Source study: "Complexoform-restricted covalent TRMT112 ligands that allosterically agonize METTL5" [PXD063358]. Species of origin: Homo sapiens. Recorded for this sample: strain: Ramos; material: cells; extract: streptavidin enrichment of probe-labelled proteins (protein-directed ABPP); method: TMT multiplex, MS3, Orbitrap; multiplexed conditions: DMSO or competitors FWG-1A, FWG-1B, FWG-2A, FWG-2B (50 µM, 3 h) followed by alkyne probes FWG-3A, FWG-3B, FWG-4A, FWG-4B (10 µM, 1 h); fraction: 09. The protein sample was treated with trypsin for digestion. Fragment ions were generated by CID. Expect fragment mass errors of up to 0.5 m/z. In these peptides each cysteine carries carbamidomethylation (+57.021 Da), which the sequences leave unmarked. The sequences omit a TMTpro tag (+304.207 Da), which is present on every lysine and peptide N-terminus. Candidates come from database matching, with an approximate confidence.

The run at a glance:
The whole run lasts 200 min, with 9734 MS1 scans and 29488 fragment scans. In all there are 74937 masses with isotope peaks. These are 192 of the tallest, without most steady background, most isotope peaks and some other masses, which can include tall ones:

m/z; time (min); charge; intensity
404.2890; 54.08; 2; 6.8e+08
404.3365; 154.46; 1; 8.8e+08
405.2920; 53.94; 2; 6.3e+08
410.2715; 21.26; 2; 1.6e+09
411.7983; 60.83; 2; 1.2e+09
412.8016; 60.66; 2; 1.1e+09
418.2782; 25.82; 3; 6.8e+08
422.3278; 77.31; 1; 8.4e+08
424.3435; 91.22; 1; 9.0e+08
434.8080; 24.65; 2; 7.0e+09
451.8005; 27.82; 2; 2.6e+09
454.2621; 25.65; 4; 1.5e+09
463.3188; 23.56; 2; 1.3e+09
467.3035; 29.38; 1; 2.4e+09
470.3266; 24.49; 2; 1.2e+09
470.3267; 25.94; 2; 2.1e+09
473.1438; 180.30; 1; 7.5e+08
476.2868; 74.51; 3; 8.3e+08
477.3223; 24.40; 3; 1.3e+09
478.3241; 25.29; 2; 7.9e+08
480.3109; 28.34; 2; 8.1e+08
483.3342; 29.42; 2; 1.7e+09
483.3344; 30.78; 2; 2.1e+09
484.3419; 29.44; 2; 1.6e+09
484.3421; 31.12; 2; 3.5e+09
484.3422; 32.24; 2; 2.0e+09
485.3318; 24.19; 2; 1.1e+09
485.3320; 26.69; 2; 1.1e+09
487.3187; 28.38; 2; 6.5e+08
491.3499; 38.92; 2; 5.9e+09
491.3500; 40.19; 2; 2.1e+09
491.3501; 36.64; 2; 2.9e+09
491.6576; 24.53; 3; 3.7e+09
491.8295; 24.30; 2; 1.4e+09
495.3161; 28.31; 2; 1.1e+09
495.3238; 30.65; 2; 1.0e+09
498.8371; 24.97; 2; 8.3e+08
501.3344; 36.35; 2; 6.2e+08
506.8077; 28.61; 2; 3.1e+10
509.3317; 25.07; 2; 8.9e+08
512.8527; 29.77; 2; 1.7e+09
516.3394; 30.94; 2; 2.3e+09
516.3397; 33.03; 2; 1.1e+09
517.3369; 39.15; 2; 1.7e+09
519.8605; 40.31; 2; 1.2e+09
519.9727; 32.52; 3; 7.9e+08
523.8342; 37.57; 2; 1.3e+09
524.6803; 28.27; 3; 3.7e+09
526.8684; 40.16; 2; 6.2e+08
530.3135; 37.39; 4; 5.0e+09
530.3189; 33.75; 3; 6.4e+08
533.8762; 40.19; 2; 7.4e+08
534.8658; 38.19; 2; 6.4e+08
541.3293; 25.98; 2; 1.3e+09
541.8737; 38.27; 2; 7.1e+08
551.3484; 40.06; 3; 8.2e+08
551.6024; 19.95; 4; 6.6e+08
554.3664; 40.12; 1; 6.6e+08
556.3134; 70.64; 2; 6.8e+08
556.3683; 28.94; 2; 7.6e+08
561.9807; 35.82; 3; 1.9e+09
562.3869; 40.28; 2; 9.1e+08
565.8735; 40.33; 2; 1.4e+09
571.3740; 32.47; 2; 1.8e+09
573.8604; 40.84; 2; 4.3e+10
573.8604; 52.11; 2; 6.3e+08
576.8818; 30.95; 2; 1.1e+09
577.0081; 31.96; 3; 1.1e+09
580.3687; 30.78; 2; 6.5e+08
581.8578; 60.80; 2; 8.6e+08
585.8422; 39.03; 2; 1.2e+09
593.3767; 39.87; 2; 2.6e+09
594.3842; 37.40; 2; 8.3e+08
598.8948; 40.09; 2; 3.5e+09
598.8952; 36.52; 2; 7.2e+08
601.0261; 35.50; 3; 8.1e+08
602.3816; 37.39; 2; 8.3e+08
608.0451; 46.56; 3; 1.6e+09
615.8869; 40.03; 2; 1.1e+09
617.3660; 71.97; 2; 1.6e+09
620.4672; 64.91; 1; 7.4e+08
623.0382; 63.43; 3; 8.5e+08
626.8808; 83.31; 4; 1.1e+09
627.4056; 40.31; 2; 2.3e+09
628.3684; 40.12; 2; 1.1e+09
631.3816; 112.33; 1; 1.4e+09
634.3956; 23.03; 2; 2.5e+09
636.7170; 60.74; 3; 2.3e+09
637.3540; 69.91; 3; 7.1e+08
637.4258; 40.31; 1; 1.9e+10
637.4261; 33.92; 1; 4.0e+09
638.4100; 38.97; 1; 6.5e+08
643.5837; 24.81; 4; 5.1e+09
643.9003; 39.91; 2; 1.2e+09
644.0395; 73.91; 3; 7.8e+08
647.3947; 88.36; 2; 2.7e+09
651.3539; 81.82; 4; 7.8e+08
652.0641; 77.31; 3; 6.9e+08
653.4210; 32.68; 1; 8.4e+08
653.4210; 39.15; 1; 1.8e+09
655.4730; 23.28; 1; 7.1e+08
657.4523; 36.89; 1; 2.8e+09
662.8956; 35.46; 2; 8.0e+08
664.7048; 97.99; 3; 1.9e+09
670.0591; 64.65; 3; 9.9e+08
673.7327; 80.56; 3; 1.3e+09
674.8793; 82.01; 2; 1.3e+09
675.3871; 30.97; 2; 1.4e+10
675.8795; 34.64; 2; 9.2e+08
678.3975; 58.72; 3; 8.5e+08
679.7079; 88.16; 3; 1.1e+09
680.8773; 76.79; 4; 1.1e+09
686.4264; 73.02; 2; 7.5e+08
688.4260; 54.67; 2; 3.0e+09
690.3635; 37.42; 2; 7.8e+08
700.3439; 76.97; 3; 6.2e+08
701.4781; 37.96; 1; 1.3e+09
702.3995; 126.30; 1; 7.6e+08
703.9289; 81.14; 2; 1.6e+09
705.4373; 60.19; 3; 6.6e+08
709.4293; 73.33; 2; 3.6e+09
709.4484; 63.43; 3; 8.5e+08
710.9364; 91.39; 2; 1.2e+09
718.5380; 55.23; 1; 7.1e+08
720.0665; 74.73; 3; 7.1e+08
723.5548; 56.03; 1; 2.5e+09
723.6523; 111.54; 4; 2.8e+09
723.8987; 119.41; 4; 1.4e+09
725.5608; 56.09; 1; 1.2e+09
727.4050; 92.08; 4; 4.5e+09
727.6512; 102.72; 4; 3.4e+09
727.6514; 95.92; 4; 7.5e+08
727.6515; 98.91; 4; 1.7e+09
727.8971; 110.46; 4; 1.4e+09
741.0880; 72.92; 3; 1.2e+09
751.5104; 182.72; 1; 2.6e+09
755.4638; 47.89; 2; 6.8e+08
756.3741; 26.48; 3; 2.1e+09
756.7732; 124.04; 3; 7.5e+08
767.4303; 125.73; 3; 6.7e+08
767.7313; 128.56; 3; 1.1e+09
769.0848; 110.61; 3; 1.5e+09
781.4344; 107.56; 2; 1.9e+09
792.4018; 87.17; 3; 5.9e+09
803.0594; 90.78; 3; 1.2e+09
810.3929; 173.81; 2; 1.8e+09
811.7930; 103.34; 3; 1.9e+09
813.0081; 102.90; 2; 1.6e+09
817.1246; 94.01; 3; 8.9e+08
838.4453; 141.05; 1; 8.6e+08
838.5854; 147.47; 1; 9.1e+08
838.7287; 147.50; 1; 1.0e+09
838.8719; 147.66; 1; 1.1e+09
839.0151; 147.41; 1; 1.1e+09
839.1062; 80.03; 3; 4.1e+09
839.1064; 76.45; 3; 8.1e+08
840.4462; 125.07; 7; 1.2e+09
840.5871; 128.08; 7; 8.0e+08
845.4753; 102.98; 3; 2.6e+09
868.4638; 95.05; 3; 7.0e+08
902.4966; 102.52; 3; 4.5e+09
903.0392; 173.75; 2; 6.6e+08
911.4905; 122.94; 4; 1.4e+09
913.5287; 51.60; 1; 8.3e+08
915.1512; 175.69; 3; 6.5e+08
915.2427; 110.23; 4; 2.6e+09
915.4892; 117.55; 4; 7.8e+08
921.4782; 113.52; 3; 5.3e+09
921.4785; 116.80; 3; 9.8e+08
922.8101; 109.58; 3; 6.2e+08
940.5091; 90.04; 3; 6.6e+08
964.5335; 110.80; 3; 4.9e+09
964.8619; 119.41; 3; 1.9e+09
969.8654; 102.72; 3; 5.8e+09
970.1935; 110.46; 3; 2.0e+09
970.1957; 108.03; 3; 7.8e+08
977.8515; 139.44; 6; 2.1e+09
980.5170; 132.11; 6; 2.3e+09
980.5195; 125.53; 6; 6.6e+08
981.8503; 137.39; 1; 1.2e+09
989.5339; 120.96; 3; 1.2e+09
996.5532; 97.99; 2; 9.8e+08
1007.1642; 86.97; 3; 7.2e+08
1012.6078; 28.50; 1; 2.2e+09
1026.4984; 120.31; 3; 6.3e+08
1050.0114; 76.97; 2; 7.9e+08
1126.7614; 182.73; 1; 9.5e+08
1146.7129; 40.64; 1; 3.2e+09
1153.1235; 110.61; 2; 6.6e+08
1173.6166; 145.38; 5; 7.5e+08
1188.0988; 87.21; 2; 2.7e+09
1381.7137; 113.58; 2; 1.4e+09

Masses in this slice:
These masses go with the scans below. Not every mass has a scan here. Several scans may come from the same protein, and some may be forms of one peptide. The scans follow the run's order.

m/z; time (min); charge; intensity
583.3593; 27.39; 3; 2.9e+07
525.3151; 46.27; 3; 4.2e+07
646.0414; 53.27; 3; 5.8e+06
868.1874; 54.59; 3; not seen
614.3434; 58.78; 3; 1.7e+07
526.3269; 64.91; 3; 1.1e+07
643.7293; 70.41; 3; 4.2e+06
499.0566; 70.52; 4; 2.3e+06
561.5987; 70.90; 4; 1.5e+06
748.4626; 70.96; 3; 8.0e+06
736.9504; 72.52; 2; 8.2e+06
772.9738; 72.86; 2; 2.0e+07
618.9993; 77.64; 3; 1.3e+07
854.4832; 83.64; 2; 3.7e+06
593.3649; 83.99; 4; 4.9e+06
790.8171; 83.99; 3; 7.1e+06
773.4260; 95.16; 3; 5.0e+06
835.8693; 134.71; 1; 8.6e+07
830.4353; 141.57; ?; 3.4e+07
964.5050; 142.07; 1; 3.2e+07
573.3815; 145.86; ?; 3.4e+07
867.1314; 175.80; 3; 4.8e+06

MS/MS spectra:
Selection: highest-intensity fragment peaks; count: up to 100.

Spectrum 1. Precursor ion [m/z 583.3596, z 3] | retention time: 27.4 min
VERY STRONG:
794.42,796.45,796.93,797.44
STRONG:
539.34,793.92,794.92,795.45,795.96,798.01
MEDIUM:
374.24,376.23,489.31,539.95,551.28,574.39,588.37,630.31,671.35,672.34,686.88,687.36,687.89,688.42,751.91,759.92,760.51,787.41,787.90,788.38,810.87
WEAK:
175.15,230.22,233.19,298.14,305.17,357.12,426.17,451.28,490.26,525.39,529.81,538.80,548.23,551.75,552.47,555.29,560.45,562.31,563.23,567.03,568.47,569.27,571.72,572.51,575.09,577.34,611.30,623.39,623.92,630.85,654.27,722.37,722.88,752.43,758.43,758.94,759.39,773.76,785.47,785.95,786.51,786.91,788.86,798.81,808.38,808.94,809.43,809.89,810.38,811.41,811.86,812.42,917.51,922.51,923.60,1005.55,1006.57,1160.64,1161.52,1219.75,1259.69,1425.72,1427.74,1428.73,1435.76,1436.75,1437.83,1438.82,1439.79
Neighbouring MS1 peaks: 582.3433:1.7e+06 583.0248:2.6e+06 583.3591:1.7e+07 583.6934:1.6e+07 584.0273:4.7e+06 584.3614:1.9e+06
ID: ALVGKPAEQAR (prob. 0.99)
Protein: WD repeat- and FYVE domain-containing protein 4 (WDFY4, Q6ZS81)
Labelled peaks: y1 at 175.15; y3 at 374.24; b1 at 376.23; b2 at 489.31; b2 isotope at 490.26; b5^2 at 539.34; y5 at 574.39; b3 at 588.37; b7^2 at 623.39; y9^2 at 630.31; y6 at 671.35; y6 isotope at 672.34; y10^2 at 686.88; b8^2 at 687.89; b9^2 at 751.91; b10^2 at 787.41; y8 at 1160.64; y8 isotope at 1161.52; y9 at 1259.69

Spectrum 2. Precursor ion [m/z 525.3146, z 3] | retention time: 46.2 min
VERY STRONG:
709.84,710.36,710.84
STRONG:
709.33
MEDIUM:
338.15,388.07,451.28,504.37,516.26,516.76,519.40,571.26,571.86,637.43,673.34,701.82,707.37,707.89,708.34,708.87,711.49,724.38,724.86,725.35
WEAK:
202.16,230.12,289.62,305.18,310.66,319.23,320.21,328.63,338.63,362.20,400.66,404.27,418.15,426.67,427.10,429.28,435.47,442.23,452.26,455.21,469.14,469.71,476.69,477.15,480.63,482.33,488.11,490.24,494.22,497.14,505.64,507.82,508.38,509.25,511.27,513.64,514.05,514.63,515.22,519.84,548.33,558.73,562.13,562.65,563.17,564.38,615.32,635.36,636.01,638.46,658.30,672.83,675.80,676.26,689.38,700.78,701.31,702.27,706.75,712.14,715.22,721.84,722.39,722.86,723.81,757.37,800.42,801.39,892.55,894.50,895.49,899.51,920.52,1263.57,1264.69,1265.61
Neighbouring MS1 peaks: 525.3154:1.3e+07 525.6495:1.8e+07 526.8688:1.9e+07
ID: VRDVYWK (prob. 0.90)
Protein: Splicing factor 3B subunit 1 (SF3B1, O75533)
Labelled peaks: b3^2 at 338.15; b1 at 404.27; y1 at 451.28; y1 isotope at 452.26; y5^2 at 507.82; y2 at 637.43; y2 isotope at 638.46; y3 at 800.42; y4 at 899.51

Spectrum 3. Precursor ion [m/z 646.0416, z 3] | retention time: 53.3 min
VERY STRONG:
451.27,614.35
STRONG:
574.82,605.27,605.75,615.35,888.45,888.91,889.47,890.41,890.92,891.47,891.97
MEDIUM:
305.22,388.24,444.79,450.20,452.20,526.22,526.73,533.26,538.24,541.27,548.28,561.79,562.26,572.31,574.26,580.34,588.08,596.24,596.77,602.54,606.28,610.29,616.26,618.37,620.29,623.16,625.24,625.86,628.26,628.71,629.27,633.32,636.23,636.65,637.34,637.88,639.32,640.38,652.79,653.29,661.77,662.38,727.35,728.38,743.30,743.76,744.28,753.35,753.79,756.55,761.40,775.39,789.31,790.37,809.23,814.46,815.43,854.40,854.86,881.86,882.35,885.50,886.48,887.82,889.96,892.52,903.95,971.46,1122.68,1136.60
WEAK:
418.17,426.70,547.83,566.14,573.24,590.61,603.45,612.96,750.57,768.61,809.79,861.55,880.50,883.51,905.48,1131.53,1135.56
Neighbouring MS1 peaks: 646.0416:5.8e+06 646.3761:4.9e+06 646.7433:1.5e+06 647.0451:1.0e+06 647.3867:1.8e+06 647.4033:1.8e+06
ID: RGQELYASLYK (prob. 0.99)
Protein: WD repeat- and FYVE domain-containing protein 4 (WDFY4, Q6ZS81)
Labelled peaks: b4^2 at 388.24; b5^2 at 444.79; y1 at 451.27; y1 isotope at 452.20; b6^2 at 526.22; b7^2 at 561.79; b8-NH3^2 or b8-H2O^2 at 596.77; b8^2 at 605.27; y2 at 614.35; y2 isotope at 615.35; a3 at 618.37; b3-H2O at 628.26; prec-H2O^3 at 640.38; b9-H2O^2 at 652.79; b9^2 at 661.77; y3 at 727.35; y3 isotope at 728.38; b10^2 at 743.30; b4 at 775.39; y4 at 814.46; y4 isotope at 815.43; y5 at 885.50; b5 at 888.45; b7 at 1122.68

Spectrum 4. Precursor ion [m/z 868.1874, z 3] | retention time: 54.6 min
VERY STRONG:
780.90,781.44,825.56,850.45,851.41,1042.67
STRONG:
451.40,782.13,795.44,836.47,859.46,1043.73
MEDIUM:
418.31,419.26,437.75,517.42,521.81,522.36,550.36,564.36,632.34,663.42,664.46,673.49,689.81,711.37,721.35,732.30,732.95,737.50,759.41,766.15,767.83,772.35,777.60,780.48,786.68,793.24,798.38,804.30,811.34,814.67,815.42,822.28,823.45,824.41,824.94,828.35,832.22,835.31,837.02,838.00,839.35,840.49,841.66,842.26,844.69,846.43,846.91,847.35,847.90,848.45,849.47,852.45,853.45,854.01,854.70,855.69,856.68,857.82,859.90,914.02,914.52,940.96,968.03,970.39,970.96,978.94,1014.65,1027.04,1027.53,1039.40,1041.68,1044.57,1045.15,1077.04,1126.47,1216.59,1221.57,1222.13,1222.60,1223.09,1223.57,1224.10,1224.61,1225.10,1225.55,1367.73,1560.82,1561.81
ID: KHPAPPPSNYEILVK (prob. 0.99)
Protein: Exosome complex exonuclease RRP44 (DIS3, Q9Y2L1)
Labelled peaks: b2^2 at 437.75; y1 at 451.40; b4^2 at 521.81; y2 at 550.36; y3 at 663.42; y3 isotope at 664.46; y10^2 at 732.30; b1 at 737.50; b9^2 at 767.83; y11^2 at 781.44; b11^2 at 914.02; b12^2 at 970.39; b13^2 at 1027.04; b4 at 1042.67; b4 isotope at 1043.73; y11 at 1560.82

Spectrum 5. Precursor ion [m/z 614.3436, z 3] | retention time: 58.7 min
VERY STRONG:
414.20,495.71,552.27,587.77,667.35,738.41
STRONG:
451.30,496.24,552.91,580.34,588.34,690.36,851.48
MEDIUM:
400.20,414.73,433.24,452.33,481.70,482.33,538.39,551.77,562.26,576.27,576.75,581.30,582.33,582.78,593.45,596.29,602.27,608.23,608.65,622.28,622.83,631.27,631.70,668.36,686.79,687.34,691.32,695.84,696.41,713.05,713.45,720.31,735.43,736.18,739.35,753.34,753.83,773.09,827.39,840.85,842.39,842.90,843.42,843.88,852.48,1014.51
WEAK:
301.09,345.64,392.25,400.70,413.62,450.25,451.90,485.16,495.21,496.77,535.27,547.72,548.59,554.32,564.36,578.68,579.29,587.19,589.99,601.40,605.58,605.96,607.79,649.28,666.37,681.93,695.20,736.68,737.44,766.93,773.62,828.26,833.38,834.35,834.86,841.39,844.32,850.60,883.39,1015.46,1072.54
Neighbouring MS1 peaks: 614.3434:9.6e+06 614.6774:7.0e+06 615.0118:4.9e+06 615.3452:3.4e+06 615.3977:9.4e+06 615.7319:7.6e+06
ID: AWQHYLASEK (prob. 0.99)
Protein: WD repeat- and FYVE domain-containing protein 4 (WDFY4, Q6ZS81)
Labelled peaks: b4^2 at 414.20; y1-H2O at 433.24; y1 at 451.30; b5^2 at 495.71; b6^2 at 552.27; b2 at 562.26; y7^2 at 576.27; y2 at 580.34; y2 isotope at 581.30; b7^2 at 587.77; b8-H2O^2 at 622.28; b8^2 at 631.27; y3 at 667.35; y3 isotope at 668.36; b9-H2O^2 at 686.79; b3 at 690.36; b3 isotope at 691.32; b9^2 at 695.84; y4 at 738.41; y4 isotope at 739.35; b4 at 827.39; b4 isotope at 828.26; y5 at 851.48; y5 isotope at 852.48; y6 at 1014.51; y6 isotope at 1015.46

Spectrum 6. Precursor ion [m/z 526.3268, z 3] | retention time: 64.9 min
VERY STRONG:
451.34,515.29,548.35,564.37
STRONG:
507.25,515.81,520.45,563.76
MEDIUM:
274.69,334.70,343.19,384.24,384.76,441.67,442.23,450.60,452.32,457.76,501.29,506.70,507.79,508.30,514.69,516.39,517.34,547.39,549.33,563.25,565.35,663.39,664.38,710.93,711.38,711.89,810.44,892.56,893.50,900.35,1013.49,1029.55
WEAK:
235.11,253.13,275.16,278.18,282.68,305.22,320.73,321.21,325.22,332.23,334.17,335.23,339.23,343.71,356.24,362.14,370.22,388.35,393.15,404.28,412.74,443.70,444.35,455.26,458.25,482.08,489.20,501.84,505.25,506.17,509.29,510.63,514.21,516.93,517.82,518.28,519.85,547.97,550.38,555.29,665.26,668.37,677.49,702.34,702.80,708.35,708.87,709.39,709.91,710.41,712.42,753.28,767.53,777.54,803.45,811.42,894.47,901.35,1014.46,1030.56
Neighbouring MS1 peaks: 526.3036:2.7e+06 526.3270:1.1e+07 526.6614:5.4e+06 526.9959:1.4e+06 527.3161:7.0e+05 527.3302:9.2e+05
ID: HILVFDPK (prob. 0.99)
Protein: Kinesin-like protein KIF18A (KIF18A, Q8NI77)
Labelled peaks: y2^2 at 274.69; b3^2 at 334.70; b4^2 at 384.24; b1 at 442.23; y1 at 451.34; y1 isotope at 452.32; y5^2 at 455.26; b6^2 at 515.29; prec-H2O^3 at 520.45; y2 at 548.35; y2 isotope at 549.33; b7^2 at 563.76; y3 at 663.39; b3 at 668.37; b4 at 767.53; y4 at 810.44; y4 isotope at 811.42; y5-NH3 at 892.56; y5-NH3 isotope at 893.50; b6 at 1029.55; b6 isotope at 1030.56

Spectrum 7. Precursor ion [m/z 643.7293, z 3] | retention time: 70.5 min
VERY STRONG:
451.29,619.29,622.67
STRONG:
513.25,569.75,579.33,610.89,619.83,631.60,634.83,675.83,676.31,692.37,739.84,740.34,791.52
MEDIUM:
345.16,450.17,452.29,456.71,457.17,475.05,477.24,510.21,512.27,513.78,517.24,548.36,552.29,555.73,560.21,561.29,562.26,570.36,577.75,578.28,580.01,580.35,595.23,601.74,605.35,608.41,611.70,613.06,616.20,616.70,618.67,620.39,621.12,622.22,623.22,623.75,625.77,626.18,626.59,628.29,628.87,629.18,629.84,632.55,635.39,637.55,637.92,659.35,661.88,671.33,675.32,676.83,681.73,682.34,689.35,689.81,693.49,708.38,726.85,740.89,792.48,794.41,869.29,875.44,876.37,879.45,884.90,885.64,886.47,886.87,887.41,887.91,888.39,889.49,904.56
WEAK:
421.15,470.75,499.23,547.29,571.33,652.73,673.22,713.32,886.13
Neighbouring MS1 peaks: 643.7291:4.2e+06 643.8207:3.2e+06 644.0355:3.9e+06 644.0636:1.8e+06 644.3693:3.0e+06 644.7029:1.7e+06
ID: GDVHQALIVLQK (prob. 0.99)
Protein: Serine/threonine-protein kinase ATR (ATR, Q13535)
Labelled peaks: y1 at 451.29; y1 isotope at 452.29; b6^2 at 456.71; b2 at 477.24; b7^2 at 513.25; a3 at 548.36; b8^2 at 569.75; y2 at 579.33; b9^2 at 619.29; prec-H2O^3 at 637.92; b10^2 at 675.83; y3 at 692.37; y3 isotope at 693.49; b4 at 713.32; b11^2 at 739.84; y4 at 791.52; y4 isotope at 792.48; y5 at 904.56

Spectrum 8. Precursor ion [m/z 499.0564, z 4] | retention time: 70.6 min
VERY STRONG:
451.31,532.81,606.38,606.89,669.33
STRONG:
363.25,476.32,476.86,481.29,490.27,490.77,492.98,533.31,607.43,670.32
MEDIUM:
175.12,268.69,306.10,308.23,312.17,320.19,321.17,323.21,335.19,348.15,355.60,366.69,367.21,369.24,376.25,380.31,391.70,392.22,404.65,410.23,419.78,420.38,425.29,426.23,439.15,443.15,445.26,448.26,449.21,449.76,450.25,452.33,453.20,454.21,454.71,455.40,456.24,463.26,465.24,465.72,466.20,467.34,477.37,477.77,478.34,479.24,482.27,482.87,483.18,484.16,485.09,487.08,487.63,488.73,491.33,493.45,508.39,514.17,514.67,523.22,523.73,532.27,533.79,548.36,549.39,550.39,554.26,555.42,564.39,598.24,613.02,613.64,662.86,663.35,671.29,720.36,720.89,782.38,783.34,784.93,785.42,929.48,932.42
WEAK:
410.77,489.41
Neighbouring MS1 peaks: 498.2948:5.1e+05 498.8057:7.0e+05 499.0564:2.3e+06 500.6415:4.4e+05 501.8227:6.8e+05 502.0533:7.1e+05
ID: KTILFIDEIHR (prob. 0.99)
Protein: ATPase WRNIP1 (WRNIP1, Q96S55)
Labelled peaks: y1 at 175.12; y2 at 312.17; y5^2 at 335.19; b1^2 at 369.24; y6^2 at 391.70; b2^2 or y10^3 at 419.78; y3 at 425.29; y7^2 at 465.24; b3^2 at 476.32; b4^2 at 532.81; y4 at 554.26; y4 isotope at 555.42; b5^2 at 606.38; b6^2 at 662.86; y5 at 669.33; y5 isotope at 670.32; b7^2 at 720.36; y6 at 782.38; y6 isotope at 783.34; b8^2 at 784.93; y7 at 929.48

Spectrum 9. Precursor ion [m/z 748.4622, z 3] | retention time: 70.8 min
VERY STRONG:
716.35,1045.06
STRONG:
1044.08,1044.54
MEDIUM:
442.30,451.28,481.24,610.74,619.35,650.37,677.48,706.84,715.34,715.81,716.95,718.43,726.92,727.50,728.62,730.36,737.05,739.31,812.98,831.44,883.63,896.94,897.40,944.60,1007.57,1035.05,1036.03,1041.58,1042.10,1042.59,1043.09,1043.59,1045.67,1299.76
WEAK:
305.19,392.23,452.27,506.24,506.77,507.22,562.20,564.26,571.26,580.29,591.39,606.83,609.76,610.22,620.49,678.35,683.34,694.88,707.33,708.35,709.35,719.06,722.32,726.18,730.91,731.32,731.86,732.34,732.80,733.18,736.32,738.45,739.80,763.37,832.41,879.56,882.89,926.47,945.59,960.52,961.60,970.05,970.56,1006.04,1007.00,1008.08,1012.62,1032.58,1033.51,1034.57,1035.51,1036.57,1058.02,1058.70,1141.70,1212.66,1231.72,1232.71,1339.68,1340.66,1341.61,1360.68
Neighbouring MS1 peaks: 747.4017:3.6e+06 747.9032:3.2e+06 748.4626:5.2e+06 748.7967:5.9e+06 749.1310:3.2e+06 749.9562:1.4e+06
ID: SNIVLLSAEEKK (prob. 0.99)
Protein: B-lymphocyte antigen CD20 (MS4A1, P11836)
Labelled peaks: b1 at 392.23; y1 at 451.28; y1 isotope at 452.27; b2 at 506.24; a3 at 591.39; b3 at 619.35; b3 isotope at 620.49; y6^2 at 650.37; b4 at 718.43; y9^2 at 812.98; b5 at 831.44; b5 isotope at 832.41; y2 at 883.63; b11^2 at 896.94; b6 at 944.60; b6 isotope at 945.59; y3 at 1012.62; y4 at 1141.70; y5 at 1212.66; b9 at 1231.72; b9 isotope at 1232.71; y6 at 1299.76; b10 at 1360.68

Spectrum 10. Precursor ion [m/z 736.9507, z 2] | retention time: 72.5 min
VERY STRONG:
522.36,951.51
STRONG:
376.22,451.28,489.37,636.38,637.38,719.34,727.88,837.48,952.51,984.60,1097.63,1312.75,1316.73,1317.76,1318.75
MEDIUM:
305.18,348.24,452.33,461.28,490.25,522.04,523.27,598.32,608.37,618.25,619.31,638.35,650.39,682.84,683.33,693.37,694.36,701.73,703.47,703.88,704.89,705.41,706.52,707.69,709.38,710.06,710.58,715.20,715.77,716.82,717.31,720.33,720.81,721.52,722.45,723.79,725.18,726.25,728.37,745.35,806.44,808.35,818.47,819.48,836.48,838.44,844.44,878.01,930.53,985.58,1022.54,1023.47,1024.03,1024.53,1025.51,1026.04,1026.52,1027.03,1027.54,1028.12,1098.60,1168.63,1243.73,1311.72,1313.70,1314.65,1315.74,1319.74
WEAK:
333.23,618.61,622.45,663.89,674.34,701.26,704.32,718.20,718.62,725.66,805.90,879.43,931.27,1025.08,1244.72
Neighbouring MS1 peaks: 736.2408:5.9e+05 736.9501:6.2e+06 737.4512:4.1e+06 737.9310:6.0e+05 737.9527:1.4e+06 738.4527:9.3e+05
ID: AIFTVDAK (prob. 0.99)
Protein: PAS domain-containing serine/threonine-protein kinase (PASK, Q96RG2)
Labelled peaks: a1 at 348.24; b1 at 376.22; y1 at 451.28; y1 isotope at 452.33; a2 at 461.28; b2 at 489.37; b2 isotope at 490.25; y2 at 522.36; y2 isotope at 523.27; a3 at 608.37; y3-H2O at 619.31; b3 at 636.38; y3 at 637.38; y3 isotope at 638.35; prec-H2O^2 at 727.88; b5-H2O at 818.47; b5 at 836.48; y5 at 837.48; y5 isotope at 838.44; b6 at 951.51; b6 isotope at 952.51; y6 at 984.60; y6 isotope at 985.58; b7 at 1022.54; b7 isotope at 1023.47; y7 at 1097.63; y7 isotope at 1098.60

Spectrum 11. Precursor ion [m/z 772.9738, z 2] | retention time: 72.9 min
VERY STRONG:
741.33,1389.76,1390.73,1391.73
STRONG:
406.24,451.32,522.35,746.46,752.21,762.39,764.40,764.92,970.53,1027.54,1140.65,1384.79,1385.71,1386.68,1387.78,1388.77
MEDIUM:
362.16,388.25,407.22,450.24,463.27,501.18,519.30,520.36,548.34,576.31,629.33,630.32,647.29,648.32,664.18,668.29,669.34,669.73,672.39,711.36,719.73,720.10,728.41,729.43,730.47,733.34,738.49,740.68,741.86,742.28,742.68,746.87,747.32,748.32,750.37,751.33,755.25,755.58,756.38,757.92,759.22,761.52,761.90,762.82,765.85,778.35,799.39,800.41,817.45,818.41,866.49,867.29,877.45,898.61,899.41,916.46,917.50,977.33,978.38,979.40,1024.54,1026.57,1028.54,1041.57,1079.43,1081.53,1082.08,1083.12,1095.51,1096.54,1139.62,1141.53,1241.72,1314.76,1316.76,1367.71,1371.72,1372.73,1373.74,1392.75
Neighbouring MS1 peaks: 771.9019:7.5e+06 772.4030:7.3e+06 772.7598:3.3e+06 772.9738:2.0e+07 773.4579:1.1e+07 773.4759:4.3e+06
ID: TIGAVAVGQLGVR (prob. 0.90)
Protein: WD repeat- and FYVE domain-containing protein 4 (WDFY4, Q6ZS81)
Labelled peaks: b1 at 406.24; b2-H2O at 501.18; b2 at 519.30; b2 isotope at 520.36; a3 at 548.34; b3 at 576.31; y6 or b4-H2O at 629.33; b4 at 647.29; y7-NH3 at 711.36; b5 at 746.46; prec-H2O^2 at 764.40; prec-NH3^2 at 764.92; y8 or b6-H2O at 799.39; b6 at 817.45; b6 isotope at 818.41; b7 at 916.46; y11 at 1026.57; y12 at 1139.62

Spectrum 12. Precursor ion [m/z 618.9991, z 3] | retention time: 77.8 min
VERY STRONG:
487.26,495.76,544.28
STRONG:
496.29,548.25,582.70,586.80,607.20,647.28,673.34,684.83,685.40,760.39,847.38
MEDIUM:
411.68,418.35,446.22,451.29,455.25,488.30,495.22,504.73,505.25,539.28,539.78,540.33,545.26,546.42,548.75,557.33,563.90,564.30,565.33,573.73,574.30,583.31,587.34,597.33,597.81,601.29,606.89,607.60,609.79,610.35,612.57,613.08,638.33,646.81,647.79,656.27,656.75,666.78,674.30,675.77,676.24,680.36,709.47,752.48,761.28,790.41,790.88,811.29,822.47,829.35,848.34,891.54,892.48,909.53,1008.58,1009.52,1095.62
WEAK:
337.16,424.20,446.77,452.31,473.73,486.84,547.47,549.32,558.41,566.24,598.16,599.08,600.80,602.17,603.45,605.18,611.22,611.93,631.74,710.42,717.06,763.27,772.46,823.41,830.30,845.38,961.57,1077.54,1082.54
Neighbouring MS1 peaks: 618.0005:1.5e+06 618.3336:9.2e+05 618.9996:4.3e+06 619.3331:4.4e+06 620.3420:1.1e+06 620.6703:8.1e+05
ID: LFSGLSVSSEGPSQR (prob. 0.99)
Protein: Disks large-associated protein 5 (DLGAP5, Q15398)
Labelled peaks: b1 at 418.35; y8^2 at 424.20; y9^2 at 473.73; y4 at 487.26; y4 isotope at 488.30; b7-H2O^2 at 495.76; b7^2 at 504.73; b8-H2O^2 at 539.28; y5 at 544.28; y5 isotope at 545.26; b8^2 at 548.25; b2 at 565.33; b2 isotope at 566.24; y11^2 at 573.73; b10-H2O^2 at 647.28; y6-NH3 or b10^2 at 656.27; y6 at 673.34; y6 isotope at 674.30; b11^2 at 684.83; b4 at 709.47; y7 at 760.39; y7 isotope at 761.28; b5 at 822.47; b5 isotope at 823.41; y8 at 847.38; y8 isotope at 848.34; b6-H2O at 891.54; b6-H2O isotope at 892.48; b6 at 909.53; b7 at 1008.58; b7 isotope at 1009.52; b8 at 1095.62

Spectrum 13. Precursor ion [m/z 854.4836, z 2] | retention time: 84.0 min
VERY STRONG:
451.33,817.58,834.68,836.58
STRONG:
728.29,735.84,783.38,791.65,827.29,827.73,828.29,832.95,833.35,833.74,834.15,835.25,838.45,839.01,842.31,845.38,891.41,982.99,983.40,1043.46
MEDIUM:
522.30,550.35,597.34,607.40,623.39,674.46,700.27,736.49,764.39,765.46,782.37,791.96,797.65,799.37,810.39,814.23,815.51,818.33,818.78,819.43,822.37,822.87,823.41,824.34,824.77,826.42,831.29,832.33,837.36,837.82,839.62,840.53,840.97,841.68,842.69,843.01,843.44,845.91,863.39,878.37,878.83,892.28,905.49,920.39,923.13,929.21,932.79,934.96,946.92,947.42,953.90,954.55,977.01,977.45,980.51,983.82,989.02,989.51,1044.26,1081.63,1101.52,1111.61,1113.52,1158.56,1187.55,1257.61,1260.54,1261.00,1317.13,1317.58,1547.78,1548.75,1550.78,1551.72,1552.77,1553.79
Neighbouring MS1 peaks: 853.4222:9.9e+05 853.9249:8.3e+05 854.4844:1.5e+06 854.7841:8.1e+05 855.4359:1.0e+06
ID: YEMYPLGVK (prob. 0.99)
Protein: D-beta-hydroxybutyrate dehydrogenase, mitochondrial (BDH1, Q02338)
Labelled peaks: y1 at 451.33; y2 at 550.35; b2 at 597.34; y3 at 607.40; a3 at 700.27; b3 at 728.29; y5 at 817.58; prec-H2O^2 at 845.38; b4 at 891.41; b4 isotope at 892.28; y6 at 980.51; b6 at 1101.52; y7 at 1111.61; b7 at 1158.56; b8 at 1257.61

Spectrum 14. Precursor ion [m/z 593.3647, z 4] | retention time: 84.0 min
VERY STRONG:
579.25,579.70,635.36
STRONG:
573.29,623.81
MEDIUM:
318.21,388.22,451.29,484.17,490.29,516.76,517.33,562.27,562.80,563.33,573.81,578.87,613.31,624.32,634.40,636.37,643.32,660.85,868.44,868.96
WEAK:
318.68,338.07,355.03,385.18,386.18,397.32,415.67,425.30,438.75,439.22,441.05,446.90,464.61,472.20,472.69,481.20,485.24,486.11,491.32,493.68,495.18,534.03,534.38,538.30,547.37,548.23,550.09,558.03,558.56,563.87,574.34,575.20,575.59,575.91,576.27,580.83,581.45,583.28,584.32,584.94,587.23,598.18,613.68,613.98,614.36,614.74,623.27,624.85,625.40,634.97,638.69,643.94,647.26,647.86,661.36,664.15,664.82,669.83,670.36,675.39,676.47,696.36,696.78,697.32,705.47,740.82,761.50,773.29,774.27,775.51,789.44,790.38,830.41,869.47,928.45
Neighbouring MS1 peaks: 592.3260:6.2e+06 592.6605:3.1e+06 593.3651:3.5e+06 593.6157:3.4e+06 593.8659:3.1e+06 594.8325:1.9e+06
ID: ELDVSIALTGKPSK (prob. 0.99)
Protein: WD repeat- and FYVE domain-containing protein 4 (WDFY4, Q6ZS81)
Labelled peaks: y3^2 at 318.21; y1 at 451.29; b7^2 at 516.76; y2 at 538.30; y5^2 at 562.80; b8^2 at 573.29; b9^2 at 623.81; a3 at 634.40; y3 at 635.36; y3 isotope at 636.37; b11^2 at 868.44

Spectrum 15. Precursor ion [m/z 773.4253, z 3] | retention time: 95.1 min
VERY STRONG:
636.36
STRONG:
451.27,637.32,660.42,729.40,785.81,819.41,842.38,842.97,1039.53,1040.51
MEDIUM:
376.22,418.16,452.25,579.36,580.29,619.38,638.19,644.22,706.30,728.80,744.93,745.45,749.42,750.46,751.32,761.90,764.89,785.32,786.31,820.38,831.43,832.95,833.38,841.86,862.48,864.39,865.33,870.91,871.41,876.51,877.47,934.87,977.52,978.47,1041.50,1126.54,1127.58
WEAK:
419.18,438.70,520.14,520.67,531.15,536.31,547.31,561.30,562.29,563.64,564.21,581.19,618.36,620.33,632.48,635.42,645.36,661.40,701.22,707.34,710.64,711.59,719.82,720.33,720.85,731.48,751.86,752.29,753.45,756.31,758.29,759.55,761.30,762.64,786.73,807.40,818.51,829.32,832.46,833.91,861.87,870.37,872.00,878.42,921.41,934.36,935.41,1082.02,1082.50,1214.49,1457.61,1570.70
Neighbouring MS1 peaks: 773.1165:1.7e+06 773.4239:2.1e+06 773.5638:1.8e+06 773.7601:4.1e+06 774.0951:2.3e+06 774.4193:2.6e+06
ID: ACGLLGYSSQDLIGQK (prob. 0.99)
Protein: PAS domain-containing serine/threonine-protein kinase (PASK, Q96RG2)
Labelled peaks: b1 at 376.22; y1 at 451.27; y1 isotope at 452.25; b2 at 536.31; y2-H2O at 561.30; y2-NH3 at 562.29; y2 at 579.36; y2 isotope at 580.29; y3-H2O at 618.36; y3-NH3 at 619.38; y3-NH3 isotope at 620.33; y3 at 636.36; y3 isotope at 637.32; b4 at 706.30; b4 isotope at 707.34; b11^2 at 728.80; y4-H2O at 731.48; y4 at 749.42; b12^2 at 785.81; b5 at 819.41; b5 isotope at 820.38; b13^2 at 842.38; y5 at 862.48; b14^2 at 870.91; b6 at 876.51; b6 isotope at 877.47; y6 at 977.52; b7 at 1039.53; b7 isotope at 1040.51; b8 at 1126.54; b8 isotope at 1127.58

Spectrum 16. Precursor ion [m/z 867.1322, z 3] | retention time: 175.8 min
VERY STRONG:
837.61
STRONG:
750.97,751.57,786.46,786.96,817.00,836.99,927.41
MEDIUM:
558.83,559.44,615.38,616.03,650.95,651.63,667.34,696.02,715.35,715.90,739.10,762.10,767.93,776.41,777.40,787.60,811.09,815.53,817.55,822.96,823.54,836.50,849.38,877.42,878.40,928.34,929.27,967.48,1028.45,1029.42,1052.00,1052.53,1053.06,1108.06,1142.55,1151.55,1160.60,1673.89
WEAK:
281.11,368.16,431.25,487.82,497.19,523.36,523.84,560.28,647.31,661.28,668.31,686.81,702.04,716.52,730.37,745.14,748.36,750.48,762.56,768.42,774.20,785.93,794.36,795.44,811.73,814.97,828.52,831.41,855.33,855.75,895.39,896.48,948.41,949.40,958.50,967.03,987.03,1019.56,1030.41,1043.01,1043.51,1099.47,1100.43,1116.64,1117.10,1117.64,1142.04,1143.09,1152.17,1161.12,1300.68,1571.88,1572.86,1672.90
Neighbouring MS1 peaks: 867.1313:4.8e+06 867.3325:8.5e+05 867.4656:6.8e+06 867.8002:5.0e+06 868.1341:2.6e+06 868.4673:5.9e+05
ID: TISALAIAALAEAATPYGIESFD (prob. 0.90)
Protein: Splicing factor 3B subunit 1 (SF3B1, O75533)
Labelled peaks: y2 at 281.11; y3 at 368.16; y4 at 497.19; b9^2 at 558.83; b10^2 at 615.38; b11^2 at 650.95; y6 at 667.34; y6 isotope at 668.31; b12^2 at 715.90; b13^2 at 750.97; b14^2 at 786.96; b15^2 at 836.99; y8 at 927.41; y8 isotope at 928.34; b17^2 at 967.03; y9 at 1028.45; y9 isotope at 1029.42; b19^2 at 1052.53; y10 at 1099.47; y10 isotope at 1100.43; b11 at 1300.68; b14 at 1571.88; b14 isotope at 1572.86; b15 at 1672.90

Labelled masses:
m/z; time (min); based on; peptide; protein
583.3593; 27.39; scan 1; ALVGKPAEQAR; WDFY4
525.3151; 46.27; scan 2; VRDVYWK; SF3B1
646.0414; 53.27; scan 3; RGQELYASLYK; WDFY4
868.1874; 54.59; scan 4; KHPAPPPSNYEILVK; DIS3
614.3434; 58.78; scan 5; AWQHYLASEK; WDFY4
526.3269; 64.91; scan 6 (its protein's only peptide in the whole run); HILVFDPK; KIF18A (rests on one peptide)
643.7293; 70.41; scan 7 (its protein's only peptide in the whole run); GDVHQALIVLQK; ATR (rests on one peptide)
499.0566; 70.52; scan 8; KTILFIDEIHR; WRNIP1
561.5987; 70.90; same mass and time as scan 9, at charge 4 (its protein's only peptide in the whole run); SNIVLLSAEEKK; MS4A1 (rests on one peptide)
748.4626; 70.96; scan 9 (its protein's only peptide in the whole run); SNIVLLSAEEKK; MS4A1 (rests on one peptide)
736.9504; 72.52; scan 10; AIFTVDAK; PASK
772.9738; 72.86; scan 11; TIGAVAVGQLGVR; WDFY4
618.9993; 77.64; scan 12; LFSGLSVSSEGPSQR; DLGAP5
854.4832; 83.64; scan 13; YEMYPLGVK; BDH1
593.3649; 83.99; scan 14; ELDVSIALTGKPSK; WDFY4
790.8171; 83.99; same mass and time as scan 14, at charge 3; ELDVSIALTGKPSK; WDFY4
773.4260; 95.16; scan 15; ACGLLGYSSQDLIGQK; PASK
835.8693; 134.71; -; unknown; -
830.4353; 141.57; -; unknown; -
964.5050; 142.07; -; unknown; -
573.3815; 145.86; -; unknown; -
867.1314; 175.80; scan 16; TISALAIAALAEAATPYGIESFD; SF3B1

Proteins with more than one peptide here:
- Scans 1, 3, 5, 11 and 14: 5 peptides of WD repeat- and FYVE domain-containing protein 4 (WDFY4, Q6ZS81). These scans cover residues 110-120, 1346-1358, 2170-2179, 2233-2243 and 3138-3151 of its 3184 residues.
- Scans 2 and 16: 2 peptides of Splicing factor 3B subunit 1 (SF3B1, O75533). These scans cover residues 703-725 and 1261-1267 of its 1304 residues.
- Scans 10 and 15: 2 peptides of PAS domain-containing serine/threonine-protein kinase (PASK, Q96RG2). These scans cover residues 133-140 and 151-166 of its 1323 residues.